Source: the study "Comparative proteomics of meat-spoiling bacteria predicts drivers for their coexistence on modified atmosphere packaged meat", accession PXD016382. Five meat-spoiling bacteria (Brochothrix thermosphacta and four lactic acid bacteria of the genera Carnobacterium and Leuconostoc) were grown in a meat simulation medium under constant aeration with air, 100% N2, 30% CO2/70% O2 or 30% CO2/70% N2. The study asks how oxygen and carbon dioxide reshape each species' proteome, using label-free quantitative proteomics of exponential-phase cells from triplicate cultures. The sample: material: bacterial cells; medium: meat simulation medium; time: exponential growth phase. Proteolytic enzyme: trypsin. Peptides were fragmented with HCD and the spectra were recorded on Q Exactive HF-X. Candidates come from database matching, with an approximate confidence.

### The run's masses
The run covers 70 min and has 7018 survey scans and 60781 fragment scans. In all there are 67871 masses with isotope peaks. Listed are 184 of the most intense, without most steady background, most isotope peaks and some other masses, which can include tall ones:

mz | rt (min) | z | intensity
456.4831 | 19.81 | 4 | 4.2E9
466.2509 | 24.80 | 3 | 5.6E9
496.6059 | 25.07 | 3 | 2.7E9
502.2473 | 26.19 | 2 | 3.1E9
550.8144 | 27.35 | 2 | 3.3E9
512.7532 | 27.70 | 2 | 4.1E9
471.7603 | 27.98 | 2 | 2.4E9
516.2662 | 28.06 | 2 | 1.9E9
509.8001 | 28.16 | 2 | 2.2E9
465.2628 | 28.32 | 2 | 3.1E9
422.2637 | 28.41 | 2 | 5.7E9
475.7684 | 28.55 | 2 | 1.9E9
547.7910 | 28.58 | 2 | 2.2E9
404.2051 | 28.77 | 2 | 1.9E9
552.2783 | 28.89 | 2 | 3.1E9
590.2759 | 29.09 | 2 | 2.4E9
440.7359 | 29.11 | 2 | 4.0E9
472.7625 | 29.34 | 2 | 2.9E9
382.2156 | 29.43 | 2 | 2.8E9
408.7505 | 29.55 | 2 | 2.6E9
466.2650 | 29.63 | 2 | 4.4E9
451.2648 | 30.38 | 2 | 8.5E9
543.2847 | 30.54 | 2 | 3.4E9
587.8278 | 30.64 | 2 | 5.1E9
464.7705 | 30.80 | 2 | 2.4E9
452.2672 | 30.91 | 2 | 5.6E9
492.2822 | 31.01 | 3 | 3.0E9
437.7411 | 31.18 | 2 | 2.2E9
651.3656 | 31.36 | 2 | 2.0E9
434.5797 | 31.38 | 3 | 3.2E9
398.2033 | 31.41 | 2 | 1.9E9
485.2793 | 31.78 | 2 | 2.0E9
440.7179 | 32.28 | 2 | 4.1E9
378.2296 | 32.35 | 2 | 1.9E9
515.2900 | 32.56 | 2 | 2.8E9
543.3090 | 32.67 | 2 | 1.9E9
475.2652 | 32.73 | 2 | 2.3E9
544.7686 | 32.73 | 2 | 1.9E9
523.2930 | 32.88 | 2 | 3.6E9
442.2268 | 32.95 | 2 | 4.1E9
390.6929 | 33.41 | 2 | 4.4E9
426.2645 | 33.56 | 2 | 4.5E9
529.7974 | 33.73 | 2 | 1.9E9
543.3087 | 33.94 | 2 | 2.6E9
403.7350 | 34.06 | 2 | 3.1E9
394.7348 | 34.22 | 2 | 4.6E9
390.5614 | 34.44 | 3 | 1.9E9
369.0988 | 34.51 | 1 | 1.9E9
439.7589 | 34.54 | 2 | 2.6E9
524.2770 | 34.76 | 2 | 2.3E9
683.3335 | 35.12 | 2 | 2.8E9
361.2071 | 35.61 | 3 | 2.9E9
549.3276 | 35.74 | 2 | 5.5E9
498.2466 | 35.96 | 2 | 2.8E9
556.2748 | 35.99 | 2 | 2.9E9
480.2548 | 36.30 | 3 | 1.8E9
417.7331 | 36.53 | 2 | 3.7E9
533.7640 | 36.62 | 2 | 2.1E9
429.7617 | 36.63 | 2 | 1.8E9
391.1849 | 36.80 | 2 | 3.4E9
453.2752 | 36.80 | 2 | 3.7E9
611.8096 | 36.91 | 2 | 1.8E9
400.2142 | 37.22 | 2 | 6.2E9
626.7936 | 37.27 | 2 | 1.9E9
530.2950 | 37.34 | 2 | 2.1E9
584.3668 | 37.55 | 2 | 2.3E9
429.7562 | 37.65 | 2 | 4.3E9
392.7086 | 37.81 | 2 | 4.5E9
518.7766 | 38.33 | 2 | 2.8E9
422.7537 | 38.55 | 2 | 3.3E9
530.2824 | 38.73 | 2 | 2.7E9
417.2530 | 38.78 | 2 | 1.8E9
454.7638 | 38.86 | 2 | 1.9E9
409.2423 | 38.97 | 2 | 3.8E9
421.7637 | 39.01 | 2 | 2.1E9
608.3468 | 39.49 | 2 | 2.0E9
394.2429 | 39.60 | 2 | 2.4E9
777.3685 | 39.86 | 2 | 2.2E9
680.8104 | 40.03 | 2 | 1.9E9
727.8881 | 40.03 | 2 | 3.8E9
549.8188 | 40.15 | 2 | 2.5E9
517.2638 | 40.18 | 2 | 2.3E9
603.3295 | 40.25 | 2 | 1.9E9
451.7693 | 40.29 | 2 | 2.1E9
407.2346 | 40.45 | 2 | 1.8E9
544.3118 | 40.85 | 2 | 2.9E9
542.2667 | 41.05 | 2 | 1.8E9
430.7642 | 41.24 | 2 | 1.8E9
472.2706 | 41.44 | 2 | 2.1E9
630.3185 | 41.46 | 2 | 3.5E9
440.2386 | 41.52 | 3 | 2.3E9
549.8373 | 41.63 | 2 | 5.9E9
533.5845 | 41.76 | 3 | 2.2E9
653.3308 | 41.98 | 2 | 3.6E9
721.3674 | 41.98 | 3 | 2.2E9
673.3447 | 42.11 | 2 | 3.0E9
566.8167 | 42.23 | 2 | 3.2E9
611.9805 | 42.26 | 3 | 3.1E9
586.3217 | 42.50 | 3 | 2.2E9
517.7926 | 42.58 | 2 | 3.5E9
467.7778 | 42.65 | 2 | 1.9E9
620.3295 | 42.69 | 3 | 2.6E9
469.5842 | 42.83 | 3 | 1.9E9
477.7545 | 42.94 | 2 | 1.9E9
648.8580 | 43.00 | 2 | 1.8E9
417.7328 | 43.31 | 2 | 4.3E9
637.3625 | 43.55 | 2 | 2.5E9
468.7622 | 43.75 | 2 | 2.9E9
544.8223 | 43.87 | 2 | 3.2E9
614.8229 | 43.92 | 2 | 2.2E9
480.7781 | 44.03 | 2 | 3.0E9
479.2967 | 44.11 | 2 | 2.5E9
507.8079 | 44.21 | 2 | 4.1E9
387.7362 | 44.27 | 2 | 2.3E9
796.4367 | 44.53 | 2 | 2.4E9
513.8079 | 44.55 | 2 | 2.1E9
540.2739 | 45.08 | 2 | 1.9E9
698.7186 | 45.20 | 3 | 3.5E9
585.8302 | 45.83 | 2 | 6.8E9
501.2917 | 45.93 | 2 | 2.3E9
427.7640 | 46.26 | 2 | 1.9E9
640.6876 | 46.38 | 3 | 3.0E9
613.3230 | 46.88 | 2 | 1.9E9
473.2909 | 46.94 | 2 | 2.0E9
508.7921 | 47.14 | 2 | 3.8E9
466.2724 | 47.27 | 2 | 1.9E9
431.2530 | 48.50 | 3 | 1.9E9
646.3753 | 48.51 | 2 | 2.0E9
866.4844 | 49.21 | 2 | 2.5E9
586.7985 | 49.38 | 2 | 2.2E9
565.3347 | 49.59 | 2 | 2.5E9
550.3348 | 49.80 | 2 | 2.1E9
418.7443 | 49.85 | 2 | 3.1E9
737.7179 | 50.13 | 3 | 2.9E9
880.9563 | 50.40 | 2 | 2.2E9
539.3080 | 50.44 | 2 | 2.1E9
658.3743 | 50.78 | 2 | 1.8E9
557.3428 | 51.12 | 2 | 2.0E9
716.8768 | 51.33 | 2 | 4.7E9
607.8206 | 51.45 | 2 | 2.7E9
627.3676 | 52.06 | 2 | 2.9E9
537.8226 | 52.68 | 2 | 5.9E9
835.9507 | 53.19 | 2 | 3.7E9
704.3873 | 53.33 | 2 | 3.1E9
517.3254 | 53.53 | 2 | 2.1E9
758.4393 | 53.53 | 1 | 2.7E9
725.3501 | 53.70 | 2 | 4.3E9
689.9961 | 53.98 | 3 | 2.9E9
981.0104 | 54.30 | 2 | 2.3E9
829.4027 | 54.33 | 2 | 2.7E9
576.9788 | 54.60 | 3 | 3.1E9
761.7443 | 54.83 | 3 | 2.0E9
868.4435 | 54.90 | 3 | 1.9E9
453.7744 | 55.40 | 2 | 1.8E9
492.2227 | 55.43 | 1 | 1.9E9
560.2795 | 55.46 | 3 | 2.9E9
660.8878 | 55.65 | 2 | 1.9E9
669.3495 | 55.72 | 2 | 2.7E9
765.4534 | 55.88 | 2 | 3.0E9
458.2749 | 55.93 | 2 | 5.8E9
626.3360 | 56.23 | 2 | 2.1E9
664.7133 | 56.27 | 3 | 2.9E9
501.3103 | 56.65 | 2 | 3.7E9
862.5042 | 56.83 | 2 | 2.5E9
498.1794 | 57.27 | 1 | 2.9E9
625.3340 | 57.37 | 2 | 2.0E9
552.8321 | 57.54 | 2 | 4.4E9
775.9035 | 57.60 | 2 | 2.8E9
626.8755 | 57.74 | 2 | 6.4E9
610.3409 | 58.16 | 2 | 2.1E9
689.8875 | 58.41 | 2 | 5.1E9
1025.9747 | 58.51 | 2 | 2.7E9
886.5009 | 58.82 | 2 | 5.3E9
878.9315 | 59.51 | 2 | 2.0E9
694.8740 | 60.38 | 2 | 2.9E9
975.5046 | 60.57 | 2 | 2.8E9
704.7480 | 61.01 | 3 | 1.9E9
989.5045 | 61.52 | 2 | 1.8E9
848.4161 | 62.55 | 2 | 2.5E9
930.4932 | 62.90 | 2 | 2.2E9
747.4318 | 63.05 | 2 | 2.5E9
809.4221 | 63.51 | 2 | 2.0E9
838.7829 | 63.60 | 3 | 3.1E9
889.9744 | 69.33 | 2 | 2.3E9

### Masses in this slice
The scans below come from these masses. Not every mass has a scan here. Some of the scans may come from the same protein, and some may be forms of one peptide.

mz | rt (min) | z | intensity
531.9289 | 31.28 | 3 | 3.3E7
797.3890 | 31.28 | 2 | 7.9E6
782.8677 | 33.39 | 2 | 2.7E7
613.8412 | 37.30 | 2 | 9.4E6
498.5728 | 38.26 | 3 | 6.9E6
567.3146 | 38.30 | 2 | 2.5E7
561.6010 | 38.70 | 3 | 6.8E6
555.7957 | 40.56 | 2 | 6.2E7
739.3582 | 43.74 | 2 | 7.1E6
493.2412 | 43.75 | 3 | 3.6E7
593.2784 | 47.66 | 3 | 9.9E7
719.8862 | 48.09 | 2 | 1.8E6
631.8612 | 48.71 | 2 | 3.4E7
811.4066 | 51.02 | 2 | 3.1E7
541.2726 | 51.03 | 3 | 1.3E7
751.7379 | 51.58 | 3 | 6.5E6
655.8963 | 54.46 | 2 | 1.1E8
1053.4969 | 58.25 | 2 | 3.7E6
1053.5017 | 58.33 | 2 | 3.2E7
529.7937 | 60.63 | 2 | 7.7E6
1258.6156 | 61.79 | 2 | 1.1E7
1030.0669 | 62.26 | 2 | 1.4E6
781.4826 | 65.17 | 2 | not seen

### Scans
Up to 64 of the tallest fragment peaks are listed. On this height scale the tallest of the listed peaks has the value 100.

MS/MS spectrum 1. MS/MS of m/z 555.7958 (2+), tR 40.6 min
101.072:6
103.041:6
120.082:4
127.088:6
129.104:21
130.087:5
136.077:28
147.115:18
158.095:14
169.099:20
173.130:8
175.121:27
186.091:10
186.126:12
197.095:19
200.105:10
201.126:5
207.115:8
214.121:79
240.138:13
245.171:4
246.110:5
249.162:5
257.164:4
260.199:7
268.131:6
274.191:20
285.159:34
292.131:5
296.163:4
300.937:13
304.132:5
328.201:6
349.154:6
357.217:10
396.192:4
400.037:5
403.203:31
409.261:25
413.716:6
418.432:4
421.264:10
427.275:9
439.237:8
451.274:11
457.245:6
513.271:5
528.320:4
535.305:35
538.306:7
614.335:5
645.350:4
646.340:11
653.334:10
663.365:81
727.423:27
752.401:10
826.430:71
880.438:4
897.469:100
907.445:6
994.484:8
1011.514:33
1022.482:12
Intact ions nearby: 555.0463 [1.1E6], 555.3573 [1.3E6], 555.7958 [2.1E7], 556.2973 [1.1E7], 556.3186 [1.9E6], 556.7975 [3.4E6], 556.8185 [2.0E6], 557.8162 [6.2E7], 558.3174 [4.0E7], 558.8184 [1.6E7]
Top candidate: VNAYQNFVR
Match probability: 0.99
Annotated peaks: 101.072 is Imm-Q, 120.082 is Imm-F, 136.077 is Imm-Y, 158.095 is y1-NH3, 175.121 is y1, 186.091 is int NA, 186.126 is a2, 197.095 is b2-NH3, 214.121 is b2, 257.164 is a3, 268.131 is b3-NH3, 274.191 is y2, 285.159 is b3, 292.131 is int YQ, 349.154 is int NAY, 413.716 is y6 2+, 421.264 is y3, 535.305 is y4, 646.340 is y5-NH3, 663.365 is y5, 826.430 is y6, 880.438 is y7-NH3, 897.469 is y7, 994.484 is y8-NH3, 1011.514 is y8

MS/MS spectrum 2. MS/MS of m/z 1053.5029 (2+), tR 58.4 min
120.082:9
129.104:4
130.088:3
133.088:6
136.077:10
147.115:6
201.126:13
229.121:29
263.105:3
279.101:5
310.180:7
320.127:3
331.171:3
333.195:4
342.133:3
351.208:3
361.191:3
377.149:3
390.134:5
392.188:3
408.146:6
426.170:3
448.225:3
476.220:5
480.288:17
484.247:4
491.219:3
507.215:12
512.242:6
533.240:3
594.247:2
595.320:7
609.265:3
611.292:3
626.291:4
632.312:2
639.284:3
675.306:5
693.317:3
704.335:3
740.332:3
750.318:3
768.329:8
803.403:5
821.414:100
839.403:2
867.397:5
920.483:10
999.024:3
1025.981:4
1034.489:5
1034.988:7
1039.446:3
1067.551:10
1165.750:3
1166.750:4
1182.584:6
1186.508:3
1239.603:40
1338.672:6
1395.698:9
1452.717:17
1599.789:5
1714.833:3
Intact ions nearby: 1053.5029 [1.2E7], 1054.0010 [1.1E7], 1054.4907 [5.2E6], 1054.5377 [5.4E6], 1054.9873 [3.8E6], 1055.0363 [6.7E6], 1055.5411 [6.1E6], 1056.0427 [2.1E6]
Top candidate: VEYDFGGVGDFVPEDGLYK
Match probability: 0.99
Annotated peaks: 120.082 is Imm-F, 129.104 is y1-H2O, 130.088 is y1-NH3, 136.077 is Imm-Y, 147.115 is y1, 201.126 is a2, 229.121 is b2, 263.105 is int DF, 279.101 is int YD, 310.180 is y2, 320.127 is int DFG, 342.133 is int PED, 361.191 is int FGGV, 377.149 is int DFGG, 390.134 is int EYD-H2O, 392.188 is b3, 408.146 is int EYD, 426.170 is int YDF, 480.288 is y4, 507.215 is b4, 512.242 is int PEDGL, 595.320 is y5, 675.306 is int PEDGLY, 740.332 is a7, 750.318 is b7-H2O, 768.329 is b7, 803.403 is y7-H2O, 821.414 is y7, 839.403 is a8, 867.397 is b8, 920.483 is y8, 1039.446 is b10, 1067.551 is y9, 1182.584 is y10, 1186.508 is b11, 1239.603 is y11, 1338.672 is y12, 1395.698 is y13, 1452.717 is y14, 1599.789 is y15

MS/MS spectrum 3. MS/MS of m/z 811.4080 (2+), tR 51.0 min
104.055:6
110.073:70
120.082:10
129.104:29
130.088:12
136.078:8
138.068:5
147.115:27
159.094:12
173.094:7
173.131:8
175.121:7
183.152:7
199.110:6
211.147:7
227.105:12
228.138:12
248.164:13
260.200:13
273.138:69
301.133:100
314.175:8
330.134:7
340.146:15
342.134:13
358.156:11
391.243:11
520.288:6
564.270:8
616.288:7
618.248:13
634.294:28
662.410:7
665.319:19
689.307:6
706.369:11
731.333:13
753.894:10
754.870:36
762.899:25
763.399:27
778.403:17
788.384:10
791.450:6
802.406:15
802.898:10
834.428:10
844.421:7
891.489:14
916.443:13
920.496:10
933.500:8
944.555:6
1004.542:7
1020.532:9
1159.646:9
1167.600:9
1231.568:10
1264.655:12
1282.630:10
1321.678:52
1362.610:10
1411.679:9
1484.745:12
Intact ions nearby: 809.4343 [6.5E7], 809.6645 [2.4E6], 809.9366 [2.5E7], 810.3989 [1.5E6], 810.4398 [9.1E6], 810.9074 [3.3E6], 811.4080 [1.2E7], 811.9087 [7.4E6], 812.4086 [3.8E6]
Top candidate: HYGPYAVQWEMLK
Match probability: 0.99
Annotated peaks: 104.055 is Imm-M, 110.073 is Imm-H, 129.104 is y1-H2O, 130.088 is y1-NH3, 136.078 is Imm-Y, 147.115 is y1, 159.094 is Imm-W, 228.138 is int VQ, 260.200 is y2, 273.138 is a2, 301.133 is b2, 340.146 is b3-H2O, 358.156 is b3, 391.243 is y3, 520.288 is y4, 616.288 is b10 2+, 689.307 is b6, 706.369 is y5, 788.384 is b7, 802.406 is precursor-H2O 2+, 802.898 is precursor-NH3 2+, 834.428 is y6, 916.443 is b8, 933.500 is y7, 1004.542 is y8, 1167.600 is y9, 1231.568 is b10, 1264.655 is y10, 1321.678 is y11, 1362.610 is b11, 1484.745 is y12

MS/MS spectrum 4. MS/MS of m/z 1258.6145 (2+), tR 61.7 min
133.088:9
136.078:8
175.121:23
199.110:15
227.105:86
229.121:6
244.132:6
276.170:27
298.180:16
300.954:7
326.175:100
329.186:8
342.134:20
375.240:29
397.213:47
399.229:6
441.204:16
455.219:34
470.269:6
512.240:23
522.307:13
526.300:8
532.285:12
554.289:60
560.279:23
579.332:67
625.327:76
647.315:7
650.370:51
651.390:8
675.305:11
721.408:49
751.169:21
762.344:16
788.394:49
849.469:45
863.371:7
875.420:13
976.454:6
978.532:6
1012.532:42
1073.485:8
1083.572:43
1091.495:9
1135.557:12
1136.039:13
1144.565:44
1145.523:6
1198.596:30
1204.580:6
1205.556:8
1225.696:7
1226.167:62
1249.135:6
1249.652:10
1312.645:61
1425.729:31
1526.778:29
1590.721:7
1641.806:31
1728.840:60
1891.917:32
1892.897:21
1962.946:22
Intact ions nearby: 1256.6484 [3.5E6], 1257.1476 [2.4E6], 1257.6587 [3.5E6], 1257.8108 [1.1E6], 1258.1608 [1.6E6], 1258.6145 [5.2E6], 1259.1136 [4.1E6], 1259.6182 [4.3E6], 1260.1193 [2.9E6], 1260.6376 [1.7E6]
Top candidate: LDPEVAYSDTLNDAYQAAGFVTR
Match probability: 0.99
Annotated peaks: 136.078 is Imm-Y, 175.121 is y1, 199.110 is int PE-CO, 227.105 is int PE, 229.121 is b2, 276.170 is y2, 298.180 is a3, 326.175 is b3, 329.186 is int TLN, 342.134 is int DPE, 375.240 is y3, 397.213 is int PEVA, 441.204 is int DPEV, 455.219 is b4, 522.307 is y4, 554.289 is b5, 560.279 is int PEVAY, 579.332 is y5, 625.327 is b6, 647.315 is int PEVAYS, 650.370 is y6, 721.408 is y7, 788.394 is b7, 849.469 is y8, 875.420 is b8, 1012.532 is y9, 1073.485 is b10-H2O, 1083.572 is y10, 1091.495 is b10, 1135.557 is y21-H2O 2+, 1136.039 is y21-NH3 2+, 1144.565 is y21 2+, 1198.596 is y11, 1204.580 is b11, 1312.645 is y12, 1425.729 is y13, 1526.778 is y14, 1641.806 is y15, 1728.840 is y16, 1891.917 is y17, 1962.946 is y18

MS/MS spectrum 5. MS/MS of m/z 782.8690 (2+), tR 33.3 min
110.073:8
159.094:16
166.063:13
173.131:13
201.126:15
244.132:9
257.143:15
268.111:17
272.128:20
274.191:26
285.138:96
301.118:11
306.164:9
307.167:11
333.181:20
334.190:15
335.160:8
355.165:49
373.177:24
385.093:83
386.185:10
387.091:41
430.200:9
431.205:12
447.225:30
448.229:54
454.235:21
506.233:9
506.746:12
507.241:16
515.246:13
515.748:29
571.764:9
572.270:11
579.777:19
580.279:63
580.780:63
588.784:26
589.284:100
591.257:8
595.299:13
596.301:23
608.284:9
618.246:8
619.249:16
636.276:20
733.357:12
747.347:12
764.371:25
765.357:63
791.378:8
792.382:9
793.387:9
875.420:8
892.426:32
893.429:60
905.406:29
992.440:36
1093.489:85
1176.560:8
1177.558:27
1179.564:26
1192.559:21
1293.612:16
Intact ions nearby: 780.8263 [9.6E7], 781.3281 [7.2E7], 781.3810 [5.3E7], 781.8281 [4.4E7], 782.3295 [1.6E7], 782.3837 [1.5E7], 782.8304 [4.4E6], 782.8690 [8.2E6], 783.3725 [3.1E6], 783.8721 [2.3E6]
Top candidate: DGVTVTSGDTQDDVR
Match probability: 0.99
Annotated peaks: 244.132 is a3, 272.128 is b3, 274.191 is y2, 355.165 is b4-H2O, 373.177 is b4, 454.235 is b5-H2O, 733.357 is y6, 905.406 is y8, 992.440 is y9, 1093.489 is y10, 1192.559 is y11, 1293.612 is y12

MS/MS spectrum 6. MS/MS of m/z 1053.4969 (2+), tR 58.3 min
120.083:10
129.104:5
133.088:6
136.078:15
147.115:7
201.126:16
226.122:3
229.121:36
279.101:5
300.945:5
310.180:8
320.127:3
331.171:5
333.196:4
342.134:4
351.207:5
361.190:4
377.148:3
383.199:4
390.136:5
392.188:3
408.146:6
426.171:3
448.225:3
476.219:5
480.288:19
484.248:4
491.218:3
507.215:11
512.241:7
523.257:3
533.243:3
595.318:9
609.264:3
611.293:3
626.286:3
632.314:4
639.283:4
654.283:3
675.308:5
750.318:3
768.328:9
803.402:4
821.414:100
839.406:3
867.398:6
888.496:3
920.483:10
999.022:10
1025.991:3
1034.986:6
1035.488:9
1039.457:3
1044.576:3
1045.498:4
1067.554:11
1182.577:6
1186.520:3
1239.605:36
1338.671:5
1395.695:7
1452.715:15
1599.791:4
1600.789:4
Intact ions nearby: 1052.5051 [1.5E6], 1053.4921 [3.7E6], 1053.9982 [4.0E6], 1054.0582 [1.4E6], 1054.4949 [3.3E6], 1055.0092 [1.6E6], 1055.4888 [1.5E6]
Same precursor as scan 2 and at about the same time. The peaks in common include scan 2's y8, y9, y10, y11, y12, y13, y14 and y15.
Top candidate: VEYDFGGVGDFVPEDGLYK
Match probability: 0.90
Annotated peaks: 120.083 is Imm-F, 129.104 is y1-H2O, 136.078 is Imm-Y, 147.115 is y1, 201.126 is a2, 229.121 is b2, 279.101 is int YD, 310.180 is y2, 320.127 is int DFG, 342.134 is int PED, 361.190 is int FGGV, 377.148 is int DFGG, 390.136 is int EYD-H2O, 392.188 is b3, 408.146 is int EYD, 426.171 is int YDF, 480.288 is y4, 507.215 is b4, 512.241 is int PEDGL, 595.318 is y5, 626.286 is a5, 654.283 is b5, 675.308 is int PEDGLY, 750.318 is b7-H2O, 768.328 is b7, 803.402 is y7-H2O, 821.414 is y7, 839.406 is a8, 867.398 is b8, 920.483 is y8, 1039.457 is b10, 1067.554 is y9, 1182.577 is y10, 1186.520 is b11, 1239.605 is y11, 1338.671 is y12, 1395.695 is y13, 1452.715 is y14, 1599.791 is y15, 1600.789 is y15 isotope

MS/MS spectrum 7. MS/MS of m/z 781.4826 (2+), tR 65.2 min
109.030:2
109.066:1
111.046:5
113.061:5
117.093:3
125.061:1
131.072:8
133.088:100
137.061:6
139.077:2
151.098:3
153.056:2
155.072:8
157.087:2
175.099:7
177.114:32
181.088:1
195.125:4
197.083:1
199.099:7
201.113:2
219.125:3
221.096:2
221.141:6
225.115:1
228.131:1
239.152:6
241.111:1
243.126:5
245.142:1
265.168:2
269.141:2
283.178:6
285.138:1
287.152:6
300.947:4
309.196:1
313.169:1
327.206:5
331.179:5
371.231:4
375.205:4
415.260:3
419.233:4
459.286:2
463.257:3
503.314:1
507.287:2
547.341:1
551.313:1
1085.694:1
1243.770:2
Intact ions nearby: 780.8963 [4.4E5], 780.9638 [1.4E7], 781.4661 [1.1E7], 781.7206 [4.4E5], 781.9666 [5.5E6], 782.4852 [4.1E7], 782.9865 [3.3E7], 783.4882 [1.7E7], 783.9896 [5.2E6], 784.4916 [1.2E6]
Top candidate: no confident match

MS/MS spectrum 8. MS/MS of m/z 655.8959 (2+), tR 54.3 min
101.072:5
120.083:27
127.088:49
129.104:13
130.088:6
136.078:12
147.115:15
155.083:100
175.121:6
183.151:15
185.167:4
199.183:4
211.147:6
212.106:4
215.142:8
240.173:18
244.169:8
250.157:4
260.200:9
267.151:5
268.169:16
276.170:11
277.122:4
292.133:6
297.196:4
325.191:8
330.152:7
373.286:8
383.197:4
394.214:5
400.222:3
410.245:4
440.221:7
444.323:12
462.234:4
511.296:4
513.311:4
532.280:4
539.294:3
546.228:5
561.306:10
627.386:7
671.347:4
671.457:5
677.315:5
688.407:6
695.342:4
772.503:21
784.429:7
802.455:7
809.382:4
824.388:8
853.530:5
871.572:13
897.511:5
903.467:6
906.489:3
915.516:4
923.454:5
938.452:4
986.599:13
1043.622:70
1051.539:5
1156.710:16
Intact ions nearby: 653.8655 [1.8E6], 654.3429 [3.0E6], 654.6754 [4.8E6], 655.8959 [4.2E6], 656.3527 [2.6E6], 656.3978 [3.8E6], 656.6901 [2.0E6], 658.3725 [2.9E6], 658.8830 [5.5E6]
Top candidate: GPIGDVTNIALIK
Match probability: 0.99
Annotated peaks: 127.088 is a2, 129.104 is y1-H2O, 130.088 is y1-NH3, 147.115 is y1, 155.083 is b2, 183.151 is int PI-CO, 211.147 is int PI, 240.173 is a3, 250.157 is b3-H2O, 260.200 is y2, 268.169 is b3, 297.196 is a4, 325.191 is b4, 373.286 is y3, 383.197 is int PIGD, 400.222 is int TNIA, 440.221 is b5, 444.323 is y4, 511.296 is a6, 513.311 is y10-H2O 2+, 539.294 is b6, 627.386 is y12 2+, 671.457 is y6, 772.503 is y7, 871.572 is y8, 986.599 is y9, 1043.622 is y10, 1156.710 is y11

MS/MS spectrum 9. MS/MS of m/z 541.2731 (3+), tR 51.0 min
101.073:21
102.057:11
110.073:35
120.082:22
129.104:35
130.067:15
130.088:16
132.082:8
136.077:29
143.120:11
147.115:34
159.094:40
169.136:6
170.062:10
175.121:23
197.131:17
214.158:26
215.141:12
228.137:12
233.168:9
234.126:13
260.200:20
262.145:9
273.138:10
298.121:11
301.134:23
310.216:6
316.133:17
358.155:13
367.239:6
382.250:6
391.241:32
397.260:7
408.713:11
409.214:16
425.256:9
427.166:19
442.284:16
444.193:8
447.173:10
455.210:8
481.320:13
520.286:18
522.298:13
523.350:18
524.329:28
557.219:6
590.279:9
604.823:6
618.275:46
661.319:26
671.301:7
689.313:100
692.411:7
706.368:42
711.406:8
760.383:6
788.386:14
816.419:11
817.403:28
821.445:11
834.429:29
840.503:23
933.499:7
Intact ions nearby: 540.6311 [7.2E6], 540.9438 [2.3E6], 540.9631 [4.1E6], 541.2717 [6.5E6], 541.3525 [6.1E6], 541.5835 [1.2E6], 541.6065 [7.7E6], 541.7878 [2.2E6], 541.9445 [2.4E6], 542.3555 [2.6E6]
The same neutral mass as scan 3, in a different charge state and at about the same time. The peaks in common include that scan's b7, y1, y2, y3, y4, y5, y6 and y7.
Top candidate: HYGPYAVQWEMLK
Match probability: 0.99
Annotated peaks: 101.073 is Imm-Q, 102.057 is Imm-E, 110.073 is Imm-H, 129.104 is y1-H2O, 130.088 is y1-NH3, 136.077 is Imm-Y, 147.115 is y1, 159.094 is Imm-W, 228.137 is int VQ, 260.200 is y2, 273.138 is a2, 298.121 is int WE-H2O, 301.134 is b2, 316.133 is int WE, 358.155 is b3, 391.241 is y3, 408.713 is y6-H2O 2+, 444.193 is int QWE, 447.173 is int WEM, 455.210 is b4, 520.286 is y4, 590.279 is a5, 618.275 is b5, 661.319 is a6, 671.301 is b6-H2O, 689.313 is b6, 706.368 is y5, 760.383 is a7, 788.386 is b7, 816.419 is y6-H2O, 817.403 is y6-NH3, 834.429 is y6, 933.499 is y7

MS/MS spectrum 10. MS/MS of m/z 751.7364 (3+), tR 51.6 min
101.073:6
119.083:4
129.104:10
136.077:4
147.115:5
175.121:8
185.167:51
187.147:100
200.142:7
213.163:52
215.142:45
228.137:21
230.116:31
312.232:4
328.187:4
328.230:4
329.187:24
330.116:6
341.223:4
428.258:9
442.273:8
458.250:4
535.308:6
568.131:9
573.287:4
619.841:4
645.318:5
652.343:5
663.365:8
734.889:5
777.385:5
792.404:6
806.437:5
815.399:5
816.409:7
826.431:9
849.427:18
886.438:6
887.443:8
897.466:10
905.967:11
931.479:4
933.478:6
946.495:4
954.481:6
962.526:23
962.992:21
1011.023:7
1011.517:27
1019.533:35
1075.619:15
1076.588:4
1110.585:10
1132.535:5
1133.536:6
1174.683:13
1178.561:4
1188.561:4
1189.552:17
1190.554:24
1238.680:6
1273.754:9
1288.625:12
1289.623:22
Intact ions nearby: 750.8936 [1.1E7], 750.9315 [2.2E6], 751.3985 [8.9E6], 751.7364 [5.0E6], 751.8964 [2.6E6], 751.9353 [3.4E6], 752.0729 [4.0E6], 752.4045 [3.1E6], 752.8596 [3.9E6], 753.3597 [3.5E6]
Top candidate: TILNLNDTEKVNAYQNFVR at M+1
Match probability: 0.99
Annotated peaks: 101.073 is Imm-Q, 136.077 is Imm-Y, 175.121 is y1, 187.147 is a2, 200.142 is int LN-CO, 215.142 is b2, 228.137 is int LN, 328.230 is b3, 341.223 is int ILN, 442.273 is b4, 535.308 is y4, 619.841 is y10 2+, 663.365 is y5, 734.889 is y12 2+, 792.404 is y13 2+, 826.431 is y6, 849.427 is y14 2+, 897.466 is y7, 905.967 is y15 2+, 954.481 is y16-NH3 2+, 962.992 is y16 2+, 1011.023 is y17-NH3 2+, 1011.517 is y8, 1019.533 is y17 2+, 1110.585 is y9, 1238.680 is y10

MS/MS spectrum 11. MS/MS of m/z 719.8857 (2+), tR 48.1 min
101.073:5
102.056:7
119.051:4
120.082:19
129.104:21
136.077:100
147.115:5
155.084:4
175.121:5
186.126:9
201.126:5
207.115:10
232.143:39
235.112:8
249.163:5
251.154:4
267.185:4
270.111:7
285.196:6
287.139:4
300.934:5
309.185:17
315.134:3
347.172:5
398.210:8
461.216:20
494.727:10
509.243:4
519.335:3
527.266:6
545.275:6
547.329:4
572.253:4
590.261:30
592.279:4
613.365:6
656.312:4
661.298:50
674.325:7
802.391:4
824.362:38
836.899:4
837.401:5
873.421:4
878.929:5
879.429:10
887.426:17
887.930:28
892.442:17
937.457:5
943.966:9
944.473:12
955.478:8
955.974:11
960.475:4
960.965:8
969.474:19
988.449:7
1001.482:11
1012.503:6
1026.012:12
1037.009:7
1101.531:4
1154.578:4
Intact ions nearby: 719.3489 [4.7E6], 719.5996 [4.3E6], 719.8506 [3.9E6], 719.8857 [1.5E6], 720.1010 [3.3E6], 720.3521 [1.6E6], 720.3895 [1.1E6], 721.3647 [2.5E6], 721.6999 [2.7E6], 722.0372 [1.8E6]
Top candidate: GKVYVPFWNSNK
Match probability: 0.90
Annotated peaks: 120.082 is Imm-F, 129.104 is y1-H2O, 136.077 is Imm-Y, 147.115 is y1, 186.126 is b2, 267.185 is b3-H2O, 285.196 is b3, 519.335 is a5, 547.329 is b5, 892.442 is y7, 1154.578 is y9

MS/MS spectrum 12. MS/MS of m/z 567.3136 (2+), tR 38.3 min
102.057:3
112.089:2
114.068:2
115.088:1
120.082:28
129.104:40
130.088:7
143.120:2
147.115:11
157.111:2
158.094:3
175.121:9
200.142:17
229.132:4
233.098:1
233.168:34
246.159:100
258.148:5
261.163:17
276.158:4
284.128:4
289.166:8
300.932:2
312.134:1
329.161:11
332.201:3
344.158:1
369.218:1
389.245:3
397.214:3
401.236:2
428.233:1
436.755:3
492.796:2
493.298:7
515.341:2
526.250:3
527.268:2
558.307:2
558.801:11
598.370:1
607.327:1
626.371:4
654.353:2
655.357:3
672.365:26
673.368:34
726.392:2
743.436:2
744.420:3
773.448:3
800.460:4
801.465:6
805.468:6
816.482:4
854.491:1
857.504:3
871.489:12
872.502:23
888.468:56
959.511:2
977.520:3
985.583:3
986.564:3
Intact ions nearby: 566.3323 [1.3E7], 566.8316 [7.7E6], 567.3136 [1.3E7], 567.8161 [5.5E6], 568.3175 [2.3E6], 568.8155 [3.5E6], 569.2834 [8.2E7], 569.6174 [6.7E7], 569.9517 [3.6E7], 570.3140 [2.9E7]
Top candidate: RGDVVVFDAR
Match probability: 0.99
Annotated peaks: 112.089 is Imm-R-NH3, 120.082 is Imm-F, 157.111 is y1-H2O, 158.094 is y1-NH3, 175.121 is y1, 229.132 is y2-NH3, 246.159 is y2, 312.134 is b3-NH3, 329.161 is b3, 344.158 is y3-NH3, 428.233 is b4, 558.307 is precursor-H2O 2+, 558.801 is precursor-NH3 2+, 607.327 is y5, 626.371 is b6, 773.448 is b7, 805.468 is y7, 888.468 is b8, 959.511 is b9, 977.520 is y9

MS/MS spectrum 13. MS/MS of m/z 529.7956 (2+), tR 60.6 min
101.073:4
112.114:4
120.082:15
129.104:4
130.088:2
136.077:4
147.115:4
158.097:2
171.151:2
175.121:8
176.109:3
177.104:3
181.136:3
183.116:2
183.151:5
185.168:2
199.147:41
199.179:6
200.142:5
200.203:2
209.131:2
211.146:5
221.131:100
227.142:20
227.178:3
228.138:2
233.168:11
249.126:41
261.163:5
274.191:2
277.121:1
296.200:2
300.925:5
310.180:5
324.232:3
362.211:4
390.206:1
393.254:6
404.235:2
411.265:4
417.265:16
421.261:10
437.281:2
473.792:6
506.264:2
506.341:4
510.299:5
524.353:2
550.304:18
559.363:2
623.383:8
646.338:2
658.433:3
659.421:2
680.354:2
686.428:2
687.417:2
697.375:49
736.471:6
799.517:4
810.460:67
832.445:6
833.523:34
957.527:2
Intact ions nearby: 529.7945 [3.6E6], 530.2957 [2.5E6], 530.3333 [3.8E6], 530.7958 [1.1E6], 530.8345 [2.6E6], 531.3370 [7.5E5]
Top candidate: TFLFEFVR
Match probability: 0.99
Annotated peaks: 120.082 is Imm-F, 158.097 is y1-NH3, 175.121 is y1, 221.131 is a2, 233.168 is int FL-CO, 249.126 is b2, 261.163 is int FL, 274.191 is y2, 277.121 is int FE, 362.211 is b3, 390.206 is int LFE, 404.235 is y3-NH3, 421.261 is y3, 550.304 is y4, 680.354 is y5-NH3, 697.375 is y5, 810.460 is y6, 957.527 is y7

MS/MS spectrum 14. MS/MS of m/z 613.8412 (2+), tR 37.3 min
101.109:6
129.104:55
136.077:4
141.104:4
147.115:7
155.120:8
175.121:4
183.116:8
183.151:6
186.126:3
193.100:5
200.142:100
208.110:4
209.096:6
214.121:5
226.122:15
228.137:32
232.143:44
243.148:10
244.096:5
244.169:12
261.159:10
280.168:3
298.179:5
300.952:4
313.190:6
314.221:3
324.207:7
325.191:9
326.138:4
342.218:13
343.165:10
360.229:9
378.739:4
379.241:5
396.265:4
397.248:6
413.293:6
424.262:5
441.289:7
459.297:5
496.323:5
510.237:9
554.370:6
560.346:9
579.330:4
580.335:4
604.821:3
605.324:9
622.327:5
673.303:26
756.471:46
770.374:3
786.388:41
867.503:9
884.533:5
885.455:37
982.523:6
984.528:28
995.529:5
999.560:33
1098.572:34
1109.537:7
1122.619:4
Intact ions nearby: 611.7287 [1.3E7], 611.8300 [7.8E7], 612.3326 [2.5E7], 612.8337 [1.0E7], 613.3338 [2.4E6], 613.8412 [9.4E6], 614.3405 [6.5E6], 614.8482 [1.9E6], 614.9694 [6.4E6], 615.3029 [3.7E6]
Top candidate: KNVVLYYDGR
Match probability: 0.99
Annotated peaks: 101.109 is a1, 136.077 is Imm-Y, 175.121 is y1, 186.126 is int NV-CO, 214.121 is int NV, 226.122 is b2-NH3, 232.143 is y2, 243.148 is b2, 313.190 is int NVV, 314.221 is a3, 324.207 is b3-H2O, 325.191 is b3-NH3, 342.218 is b3, 413.293 is a4, 424.262 is b4-NH3, 441.289 is b4, 510.237 is y4, 554.370 is b5, 605.324 is precursor-NH3 2+, 673.303 is y5, 786.388 is y6, 885.455 is y7, 984.528 is y8, 995.529 is b8, 1098.572 is y9

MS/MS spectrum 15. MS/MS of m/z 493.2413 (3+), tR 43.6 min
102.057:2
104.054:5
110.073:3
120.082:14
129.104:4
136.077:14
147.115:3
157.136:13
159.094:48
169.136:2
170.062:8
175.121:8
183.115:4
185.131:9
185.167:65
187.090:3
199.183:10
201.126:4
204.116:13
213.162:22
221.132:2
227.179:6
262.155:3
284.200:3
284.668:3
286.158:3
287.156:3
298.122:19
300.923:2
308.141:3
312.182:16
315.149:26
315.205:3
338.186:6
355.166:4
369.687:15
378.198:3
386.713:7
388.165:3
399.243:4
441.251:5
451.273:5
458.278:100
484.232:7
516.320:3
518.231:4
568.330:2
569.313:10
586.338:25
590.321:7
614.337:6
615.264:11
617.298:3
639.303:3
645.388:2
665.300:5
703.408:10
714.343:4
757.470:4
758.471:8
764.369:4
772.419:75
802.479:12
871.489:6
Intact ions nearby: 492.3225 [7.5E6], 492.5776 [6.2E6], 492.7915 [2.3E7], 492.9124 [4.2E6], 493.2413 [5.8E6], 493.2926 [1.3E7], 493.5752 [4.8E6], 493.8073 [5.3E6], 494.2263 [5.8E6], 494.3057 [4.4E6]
Top candidate: VPAGEYFVMGDHR
Match probability: 0.90
Annotated peaks: 102.057 is Imm-E, 104.054 is Imm-M, 110.073 is Imm-H, 120.082 is Imm-F, 136.077 is Imm-Y, 169.136 is a2, 175.121 is y1, 308.141 is y5 2+, 312.182 is y2, 484.232 is y4, 617.298 is b6, 714.343 is y6, 764.369 is b7

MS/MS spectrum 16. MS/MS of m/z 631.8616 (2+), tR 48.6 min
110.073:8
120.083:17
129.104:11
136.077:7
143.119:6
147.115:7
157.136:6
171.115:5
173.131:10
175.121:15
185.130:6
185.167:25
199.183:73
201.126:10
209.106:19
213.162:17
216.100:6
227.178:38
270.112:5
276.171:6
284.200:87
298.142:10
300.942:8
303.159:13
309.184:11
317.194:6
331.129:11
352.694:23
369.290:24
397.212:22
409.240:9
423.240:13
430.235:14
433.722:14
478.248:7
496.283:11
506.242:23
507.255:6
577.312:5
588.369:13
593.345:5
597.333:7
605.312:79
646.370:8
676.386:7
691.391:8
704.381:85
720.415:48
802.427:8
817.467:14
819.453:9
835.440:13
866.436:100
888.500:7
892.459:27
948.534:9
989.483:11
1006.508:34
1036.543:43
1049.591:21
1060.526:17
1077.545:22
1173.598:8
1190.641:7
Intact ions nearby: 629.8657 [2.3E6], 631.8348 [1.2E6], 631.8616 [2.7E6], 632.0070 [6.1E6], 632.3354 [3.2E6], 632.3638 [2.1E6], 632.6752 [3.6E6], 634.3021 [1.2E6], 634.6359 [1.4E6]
Top candidate: IIGLPGDTVSYK
Match probability: 0.99
Annotated peaks: 129.104 is y1-H2O, 136.077 is Imm-Y, 147.115 is y1, 199.183 is a2, 227.178 is b2, 270.112 is int PGD, 284.200 is b3, 397.212 is y3, 433.722 is y8 2+, 496.283 is y4, 597.333 is y5, 866.436 is y8, 1036.543 is y10

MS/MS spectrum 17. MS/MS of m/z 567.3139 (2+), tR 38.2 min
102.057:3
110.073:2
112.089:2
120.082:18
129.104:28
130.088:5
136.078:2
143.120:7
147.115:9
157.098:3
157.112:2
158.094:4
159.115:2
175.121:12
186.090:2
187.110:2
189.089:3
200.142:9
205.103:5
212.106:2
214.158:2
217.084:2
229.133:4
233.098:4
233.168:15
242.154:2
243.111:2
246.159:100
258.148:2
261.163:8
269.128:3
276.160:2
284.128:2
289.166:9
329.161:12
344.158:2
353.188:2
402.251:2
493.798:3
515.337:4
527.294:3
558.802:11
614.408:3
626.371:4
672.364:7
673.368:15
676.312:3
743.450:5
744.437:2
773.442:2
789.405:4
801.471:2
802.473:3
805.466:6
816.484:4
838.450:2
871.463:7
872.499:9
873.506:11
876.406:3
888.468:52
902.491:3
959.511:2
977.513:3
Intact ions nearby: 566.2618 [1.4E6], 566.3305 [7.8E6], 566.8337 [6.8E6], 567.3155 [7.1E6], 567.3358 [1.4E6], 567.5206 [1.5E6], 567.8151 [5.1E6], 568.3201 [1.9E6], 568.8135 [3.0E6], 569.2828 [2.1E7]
The same precursor as scan 12 and at about the same time. Recurring here: scan 12's b6, b7, b8, b9, y1, y2, y7 and y9.
Top candidate: RGDVVVFDAR
Match probability: 0.99
Annotated peaks: 112.089 is Imm-R-NH3, 120.082 is Imm-F, 157.112 is y1-H2O, 158.094 is y1-NH3, 175.121 is y1, 229.133 is y2-NH3, 246.159 is y2, 329.161 is b3, 344.158 is y3-NH3, 527.294 is b5, 558.802 is precursor-NH3 2+, 626.371 is b6, 773.442 is b7, 805.466 is y7, 888.468 is b8, 902.491 is y8-H2O, 959.511 is b9, 977.513 is y9

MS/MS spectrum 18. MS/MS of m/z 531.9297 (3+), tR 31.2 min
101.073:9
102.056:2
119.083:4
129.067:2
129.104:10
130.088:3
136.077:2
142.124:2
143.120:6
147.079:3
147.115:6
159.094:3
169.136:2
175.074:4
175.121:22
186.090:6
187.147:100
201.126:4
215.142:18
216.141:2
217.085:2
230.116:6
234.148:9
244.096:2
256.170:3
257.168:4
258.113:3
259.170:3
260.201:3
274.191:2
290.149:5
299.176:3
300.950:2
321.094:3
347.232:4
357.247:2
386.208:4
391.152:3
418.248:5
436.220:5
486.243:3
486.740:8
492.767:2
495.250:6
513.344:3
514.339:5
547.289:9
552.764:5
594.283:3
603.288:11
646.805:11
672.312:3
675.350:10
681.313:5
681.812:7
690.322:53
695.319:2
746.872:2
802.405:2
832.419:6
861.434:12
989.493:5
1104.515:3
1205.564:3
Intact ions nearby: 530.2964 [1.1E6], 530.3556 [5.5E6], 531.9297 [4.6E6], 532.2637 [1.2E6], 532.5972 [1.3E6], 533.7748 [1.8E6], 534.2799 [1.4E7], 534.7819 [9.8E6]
Top candidate: TLSSTDQWQEKDR
Match probability: 0.99
Annotated peaks: 101.073 is Imm-Q, 102.056 is Imm-E, 147.079 is int SS-CO, 159.094 is Imm-W, 175.074 is int SS, 175.121 is y1, 187.147 is a2, 201.126 is int LS, 215.142 is b2, 217.085 is int TD, 230.116 is int QE-CO, 244.096 is int DQ, 258.113 is int QE, 290.149 is y2, 386.208 is int QEK, 391.152 is int SSTD, 418.248 is y3, 486.243 is y7-H2O 2+, 486.740 is y7-NH3 2+, 495.250 is y7 2+, 547.289 is y4, 552.764 is y8 2+, 594.283 is y9-H2O 2+, 603.288 is y9 2+, 646.805 is y10 2+, 675.350 is y5, 681.313 is y11-H2O 2+, 681.812 is y11-NH3 2+, 690.322 is y11 2+, 746.872 is y12 2+, 861.434 is y6, 989.493 is y7, 1104.515 is y8, 1205.564 is y9

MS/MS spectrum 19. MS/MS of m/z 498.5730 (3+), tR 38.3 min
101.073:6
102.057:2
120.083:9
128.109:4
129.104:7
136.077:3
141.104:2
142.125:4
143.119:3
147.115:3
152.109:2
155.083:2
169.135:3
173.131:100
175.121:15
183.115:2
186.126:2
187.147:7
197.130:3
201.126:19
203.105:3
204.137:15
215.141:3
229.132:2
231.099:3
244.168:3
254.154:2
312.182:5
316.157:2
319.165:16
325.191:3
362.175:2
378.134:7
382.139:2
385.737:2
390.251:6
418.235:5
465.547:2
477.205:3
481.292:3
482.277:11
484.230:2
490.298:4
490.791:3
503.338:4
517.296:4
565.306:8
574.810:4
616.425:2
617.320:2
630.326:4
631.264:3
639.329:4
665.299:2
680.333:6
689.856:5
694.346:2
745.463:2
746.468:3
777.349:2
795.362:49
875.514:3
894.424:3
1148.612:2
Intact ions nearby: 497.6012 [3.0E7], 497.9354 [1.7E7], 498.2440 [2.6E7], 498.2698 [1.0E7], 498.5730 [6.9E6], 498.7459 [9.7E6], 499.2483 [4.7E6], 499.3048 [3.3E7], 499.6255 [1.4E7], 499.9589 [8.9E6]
Relative to scan 15, this peptide measures about 16.00 Da heavier. Recurring here: that scan's y1, y2 and y4.
Top candidate: VPAGEYFVM[Oxidation]GDHR
Match probability: 0.90
Annotated peaks: 102.057 is Imm-E, 120.083 is Imm-F, 136.077 is Imm-Y, 169.135 is a2, 175.121 is y1, 197.130 is b2, 312.182 is y2, 325.191 is b4, 465.547 is y12 3+, 484.230 is y4, 631.264 is y5
Probably co-isolated: LTEDGTEELISKR/3 at m/z 497.60, with 215.141 is b2, 390.251 is y3, 503.338 is y4, 616.425 is y5, 745.463 is y6

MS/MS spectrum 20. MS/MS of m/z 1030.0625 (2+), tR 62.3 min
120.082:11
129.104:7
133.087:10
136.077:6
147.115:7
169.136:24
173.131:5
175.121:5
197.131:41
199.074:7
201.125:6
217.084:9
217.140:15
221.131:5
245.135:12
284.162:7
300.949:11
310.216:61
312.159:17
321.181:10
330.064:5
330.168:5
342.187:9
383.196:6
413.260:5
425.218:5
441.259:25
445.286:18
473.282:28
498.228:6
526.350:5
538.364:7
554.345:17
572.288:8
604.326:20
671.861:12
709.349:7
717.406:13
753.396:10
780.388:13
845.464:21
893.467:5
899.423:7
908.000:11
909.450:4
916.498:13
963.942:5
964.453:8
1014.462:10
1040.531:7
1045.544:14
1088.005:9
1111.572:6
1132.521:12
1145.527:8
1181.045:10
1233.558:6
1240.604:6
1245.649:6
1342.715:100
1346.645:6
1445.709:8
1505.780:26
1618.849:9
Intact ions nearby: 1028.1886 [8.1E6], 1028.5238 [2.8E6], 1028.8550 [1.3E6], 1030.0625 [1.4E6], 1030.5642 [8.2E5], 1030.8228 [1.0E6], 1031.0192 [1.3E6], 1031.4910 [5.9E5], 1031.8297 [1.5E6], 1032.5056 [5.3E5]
Top candidate: MIPVLYPTVEAPWQISSK
Match probability: 0.99
Annotated peaks: 129.104 is y1-H2O, 136.077 is Imm-Y, 147.115 is y1, 169.136 is int PV-CO, 173.131 is int TV-CO, 197.131 is int PV, 201.125 is int TV, 217.140 is a2, 245.135 is b2, 310.216 is int IPV, 312.159 is int TVE-H2O, 321.181 is y3, 330.168 is int TVE, 342.187 is b3, 413.260 is a4, 441.259 is b4, 473.282 is int PVLY, 526.350 is a5, 554.345 is b5, 671.861 is y12 2+, 717.406 is b6, 753.396 is y13 2+, 845.464 is y7, 908.000 is y16 2+, 916.498 is y8, 1045.544 is y9, 1245.649 is y11, 1342.715 is y12, 1505.780 is y13, 1618.849 is y14

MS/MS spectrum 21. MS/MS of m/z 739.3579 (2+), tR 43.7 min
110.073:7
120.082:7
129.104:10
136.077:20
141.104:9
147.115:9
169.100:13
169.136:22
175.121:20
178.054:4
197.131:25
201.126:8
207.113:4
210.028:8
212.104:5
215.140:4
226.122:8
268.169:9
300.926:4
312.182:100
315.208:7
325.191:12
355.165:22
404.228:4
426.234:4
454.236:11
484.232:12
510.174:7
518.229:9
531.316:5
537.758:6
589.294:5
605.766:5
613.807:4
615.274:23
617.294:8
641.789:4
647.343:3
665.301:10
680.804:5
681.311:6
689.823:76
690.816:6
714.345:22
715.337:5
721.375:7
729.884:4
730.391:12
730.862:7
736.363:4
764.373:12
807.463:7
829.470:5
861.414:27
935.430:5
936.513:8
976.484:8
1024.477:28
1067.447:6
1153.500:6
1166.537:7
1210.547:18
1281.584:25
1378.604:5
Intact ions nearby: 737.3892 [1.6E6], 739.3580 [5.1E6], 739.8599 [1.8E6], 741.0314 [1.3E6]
The same neutral mass as scan 15, in a different charge state and at about the same time. The peaks in common include that scan's b6, b7, y1, y2, y4 and y6.
Top candidate: VPAGEYFVMGDHR
Match probability: 0.99
Annotated peaks: 110.073 is Imm-H, 120.082 is Imm-F, 136.077 is Imm-Y, 141.104 is int PA-CO, 169.100 is int PA, 169.136 is a2, 175.121 is y1, 197.131 is b2, 226.122 is int PAG, 268.169 is b3, 312.182 is y2, 325.191 is b4, 355.165 is int PAGE, 454.236 is b5, 484.232 is y4, 518.229 is int PAGEY, 615.274 is y5, 617.294 is b6, 665.301 is int PAGEYF, 681.311 is y12-NH3 2+, 689.823 is y12 2+, 714.345 is y6, 764.373 is b7, 861.414 is y7, 1024.477 is y8, 1166.537 is b11, 1210.547 is y10, 1281.584 is y11

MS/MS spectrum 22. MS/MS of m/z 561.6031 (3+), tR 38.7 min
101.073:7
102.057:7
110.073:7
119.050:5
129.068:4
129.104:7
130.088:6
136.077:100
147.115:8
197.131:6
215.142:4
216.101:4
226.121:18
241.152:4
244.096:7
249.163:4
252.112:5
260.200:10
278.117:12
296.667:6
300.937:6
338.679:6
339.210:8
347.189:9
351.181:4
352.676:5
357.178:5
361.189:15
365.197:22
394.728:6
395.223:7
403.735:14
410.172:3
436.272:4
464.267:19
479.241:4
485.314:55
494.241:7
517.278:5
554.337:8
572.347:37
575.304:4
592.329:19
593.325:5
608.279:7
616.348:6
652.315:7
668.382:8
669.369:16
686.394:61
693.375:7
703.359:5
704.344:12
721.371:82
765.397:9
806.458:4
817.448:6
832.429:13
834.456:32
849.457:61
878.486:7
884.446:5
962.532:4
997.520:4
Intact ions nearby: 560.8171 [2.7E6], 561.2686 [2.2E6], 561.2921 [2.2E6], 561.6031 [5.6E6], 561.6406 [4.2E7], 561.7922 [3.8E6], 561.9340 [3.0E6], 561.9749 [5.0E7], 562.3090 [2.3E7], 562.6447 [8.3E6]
Top candidate: unidentified

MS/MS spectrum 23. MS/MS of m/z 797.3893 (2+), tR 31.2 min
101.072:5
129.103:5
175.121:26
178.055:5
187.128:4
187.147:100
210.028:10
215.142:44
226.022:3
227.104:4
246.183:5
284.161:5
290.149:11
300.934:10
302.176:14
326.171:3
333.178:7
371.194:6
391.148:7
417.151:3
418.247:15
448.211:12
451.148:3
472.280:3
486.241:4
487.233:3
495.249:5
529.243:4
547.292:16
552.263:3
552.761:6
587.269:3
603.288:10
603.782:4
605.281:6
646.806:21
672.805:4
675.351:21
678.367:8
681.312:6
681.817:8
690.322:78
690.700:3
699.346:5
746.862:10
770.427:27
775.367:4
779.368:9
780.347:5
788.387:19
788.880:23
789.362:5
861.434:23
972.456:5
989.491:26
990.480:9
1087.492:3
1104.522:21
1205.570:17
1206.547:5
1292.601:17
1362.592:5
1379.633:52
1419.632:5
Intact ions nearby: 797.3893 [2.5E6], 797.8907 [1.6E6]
The same neutral mass as scan 18, at another charge and at about the same time. The peaks in common include that scan's y7 2+, y8, y8 2+, y9, y9 2+, y10 2+, y11 2+ and y12 2+.
Top candidate: TLSSTDQWQEKDR
Match probability: 0.99
Annotated peaks: 101.072 is Imm-Q, 175.121 is y1, 187.147 is a2, 215.142 is b2, 284.161 is b3-H2O, 290.149 is y2, 302.176 is b3, 371.194 is b4-H2O, 391.148 is int SSTD, 418.247 is y3, 486.241 is y7-H2O 2+, 495.249 is y7 2+, 547.292 is y4, 552.761 is y8 2+, 587.269 is b6-H2O, 603.288 is y9 2+, 605.281 is b6, 646.806 is y10 2+, 675.351 is y5, 681.312 is y11-H2O 2+, 681.817 is y11-H2O 2+ isotope, 690.322 is y11 2+, 746.862 is y12 2+, 788.387 is precursor-H2O 2+, 788.880 is precursor-NH3 2+, 861.434 is y6, 972.456 is y7-NH3, 989.491 is y7, 1087.492 is y8-NH3, 1104.522 is y8, 1205.570 is y9, 1292.601 is y10, 1379.633 is y11

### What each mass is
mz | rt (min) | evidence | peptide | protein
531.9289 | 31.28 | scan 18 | TLSSTDQWQEKDR | lepB
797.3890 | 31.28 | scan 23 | TLSSTDQWQEKDR | lepB
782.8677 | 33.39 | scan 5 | DGVTVTSGDTQDDVR | Peptidoglycan bridge formation glycyltransferase FemA/FemB family protein (A0AB35G1I1)
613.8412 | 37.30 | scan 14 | KNVVLYYDGR | Peptidoglycan bridge formation glycyltransferase FemA/FemB family protein (A0AB35G1I1)
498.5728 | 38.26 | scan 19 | VPAGEYFVM[Oxidation]GDHR | lepB
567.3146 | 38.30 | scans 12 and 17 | RGDVVVFDAR | lepB
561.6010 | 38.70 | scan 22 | unknown | -
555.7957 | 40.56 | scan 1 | VNAYQNFVR | Peptidoglycan bridge formation glycyltransferase FemA/FemB family protein (A0AB35G1I1)
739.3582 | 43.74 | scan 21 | VPAGEYFVMGDHR | lepB
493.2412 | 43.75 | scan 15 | VPAGEYFVMGDHR | lepB
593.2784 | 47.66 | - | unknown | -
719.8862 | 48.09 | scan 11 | GKVYVPFWNSNK | lepB
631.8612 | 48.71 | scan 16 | IIGLPGDTVSYK | lepB
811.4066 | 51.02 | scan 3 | HYGPYAVQWEMLK | Peptidoglycan bridge formation glycyltransferase FemA/FemB family protein (A0AB35G1I1)
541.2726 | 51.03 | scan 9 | HYGPYAVQWEMLK | Peptidoglycan bridge formation glycyltransferase FemA/FemB family protein (A0AB35G1I1)
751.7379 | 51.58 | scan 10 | TILNLNDTEKVNAYQNFVR at M+1 | Peptidoglycan bridge formation glycyltransferase FemA/FemB family protein (A0AB35G1I1)
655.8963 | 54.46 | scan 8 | GPIGDVTNIALIK | Peptidoglycan bridge formation glycyltransferase FemA/FemB family protein (A0AB35G1I1)
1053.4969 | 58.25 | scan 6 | VEYDFGGVGDFVPEDGLYK | Peptidoglycan bridge formation glycyltransferase FemA/FemB family protein (A0AB35G1I1)
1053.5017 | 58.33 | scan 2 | VEYDFGGVGDFVPEDGLYK | Peptidoglycan bridge formation glycyltransferase FemA/FemB family protein (A0AB35G1I1)
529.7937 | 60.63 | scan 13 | TFLFEFVR | lepB
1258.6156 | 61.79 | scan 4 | LDPEVAYSDTLNDAYQAAGFVTR | Peptidoglycan bridge formation glycyltransferase FemA/FemB family protein (A0AB35G1I1)
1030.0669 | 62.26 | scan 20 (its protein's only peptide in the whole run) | MIPVLYPTVEAPWQISSK | TetR/AcrR family transcriptional regulator (A0A9Q3SWU7) (rests on one peptide)
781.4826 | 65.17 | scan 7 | unknown | -

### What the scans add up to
- Scans 1, 2, 3, 4, 5, 6, 8, 9, 10 and 14: 8 peptides of Peptidoglycan bridge formation glycyltransferase FemA/FemB family protein (KII88_08975, A0AB35G1I1). These scans cover residues 2-20, 76-88, 107-129, 144-153, 184-198, 272-284 and 292-310 of its 345 residues.
- Scans 11, 12, 13, 15, 16, 17, 18, 19, 21 and 23: 6 peptides of Signal peptidase I (lepB, A0ABS7V3V7). These scans cover residues 28-35, 61-70, 87-98, 135-147, 152-164 and 183-194 of its 210 residues.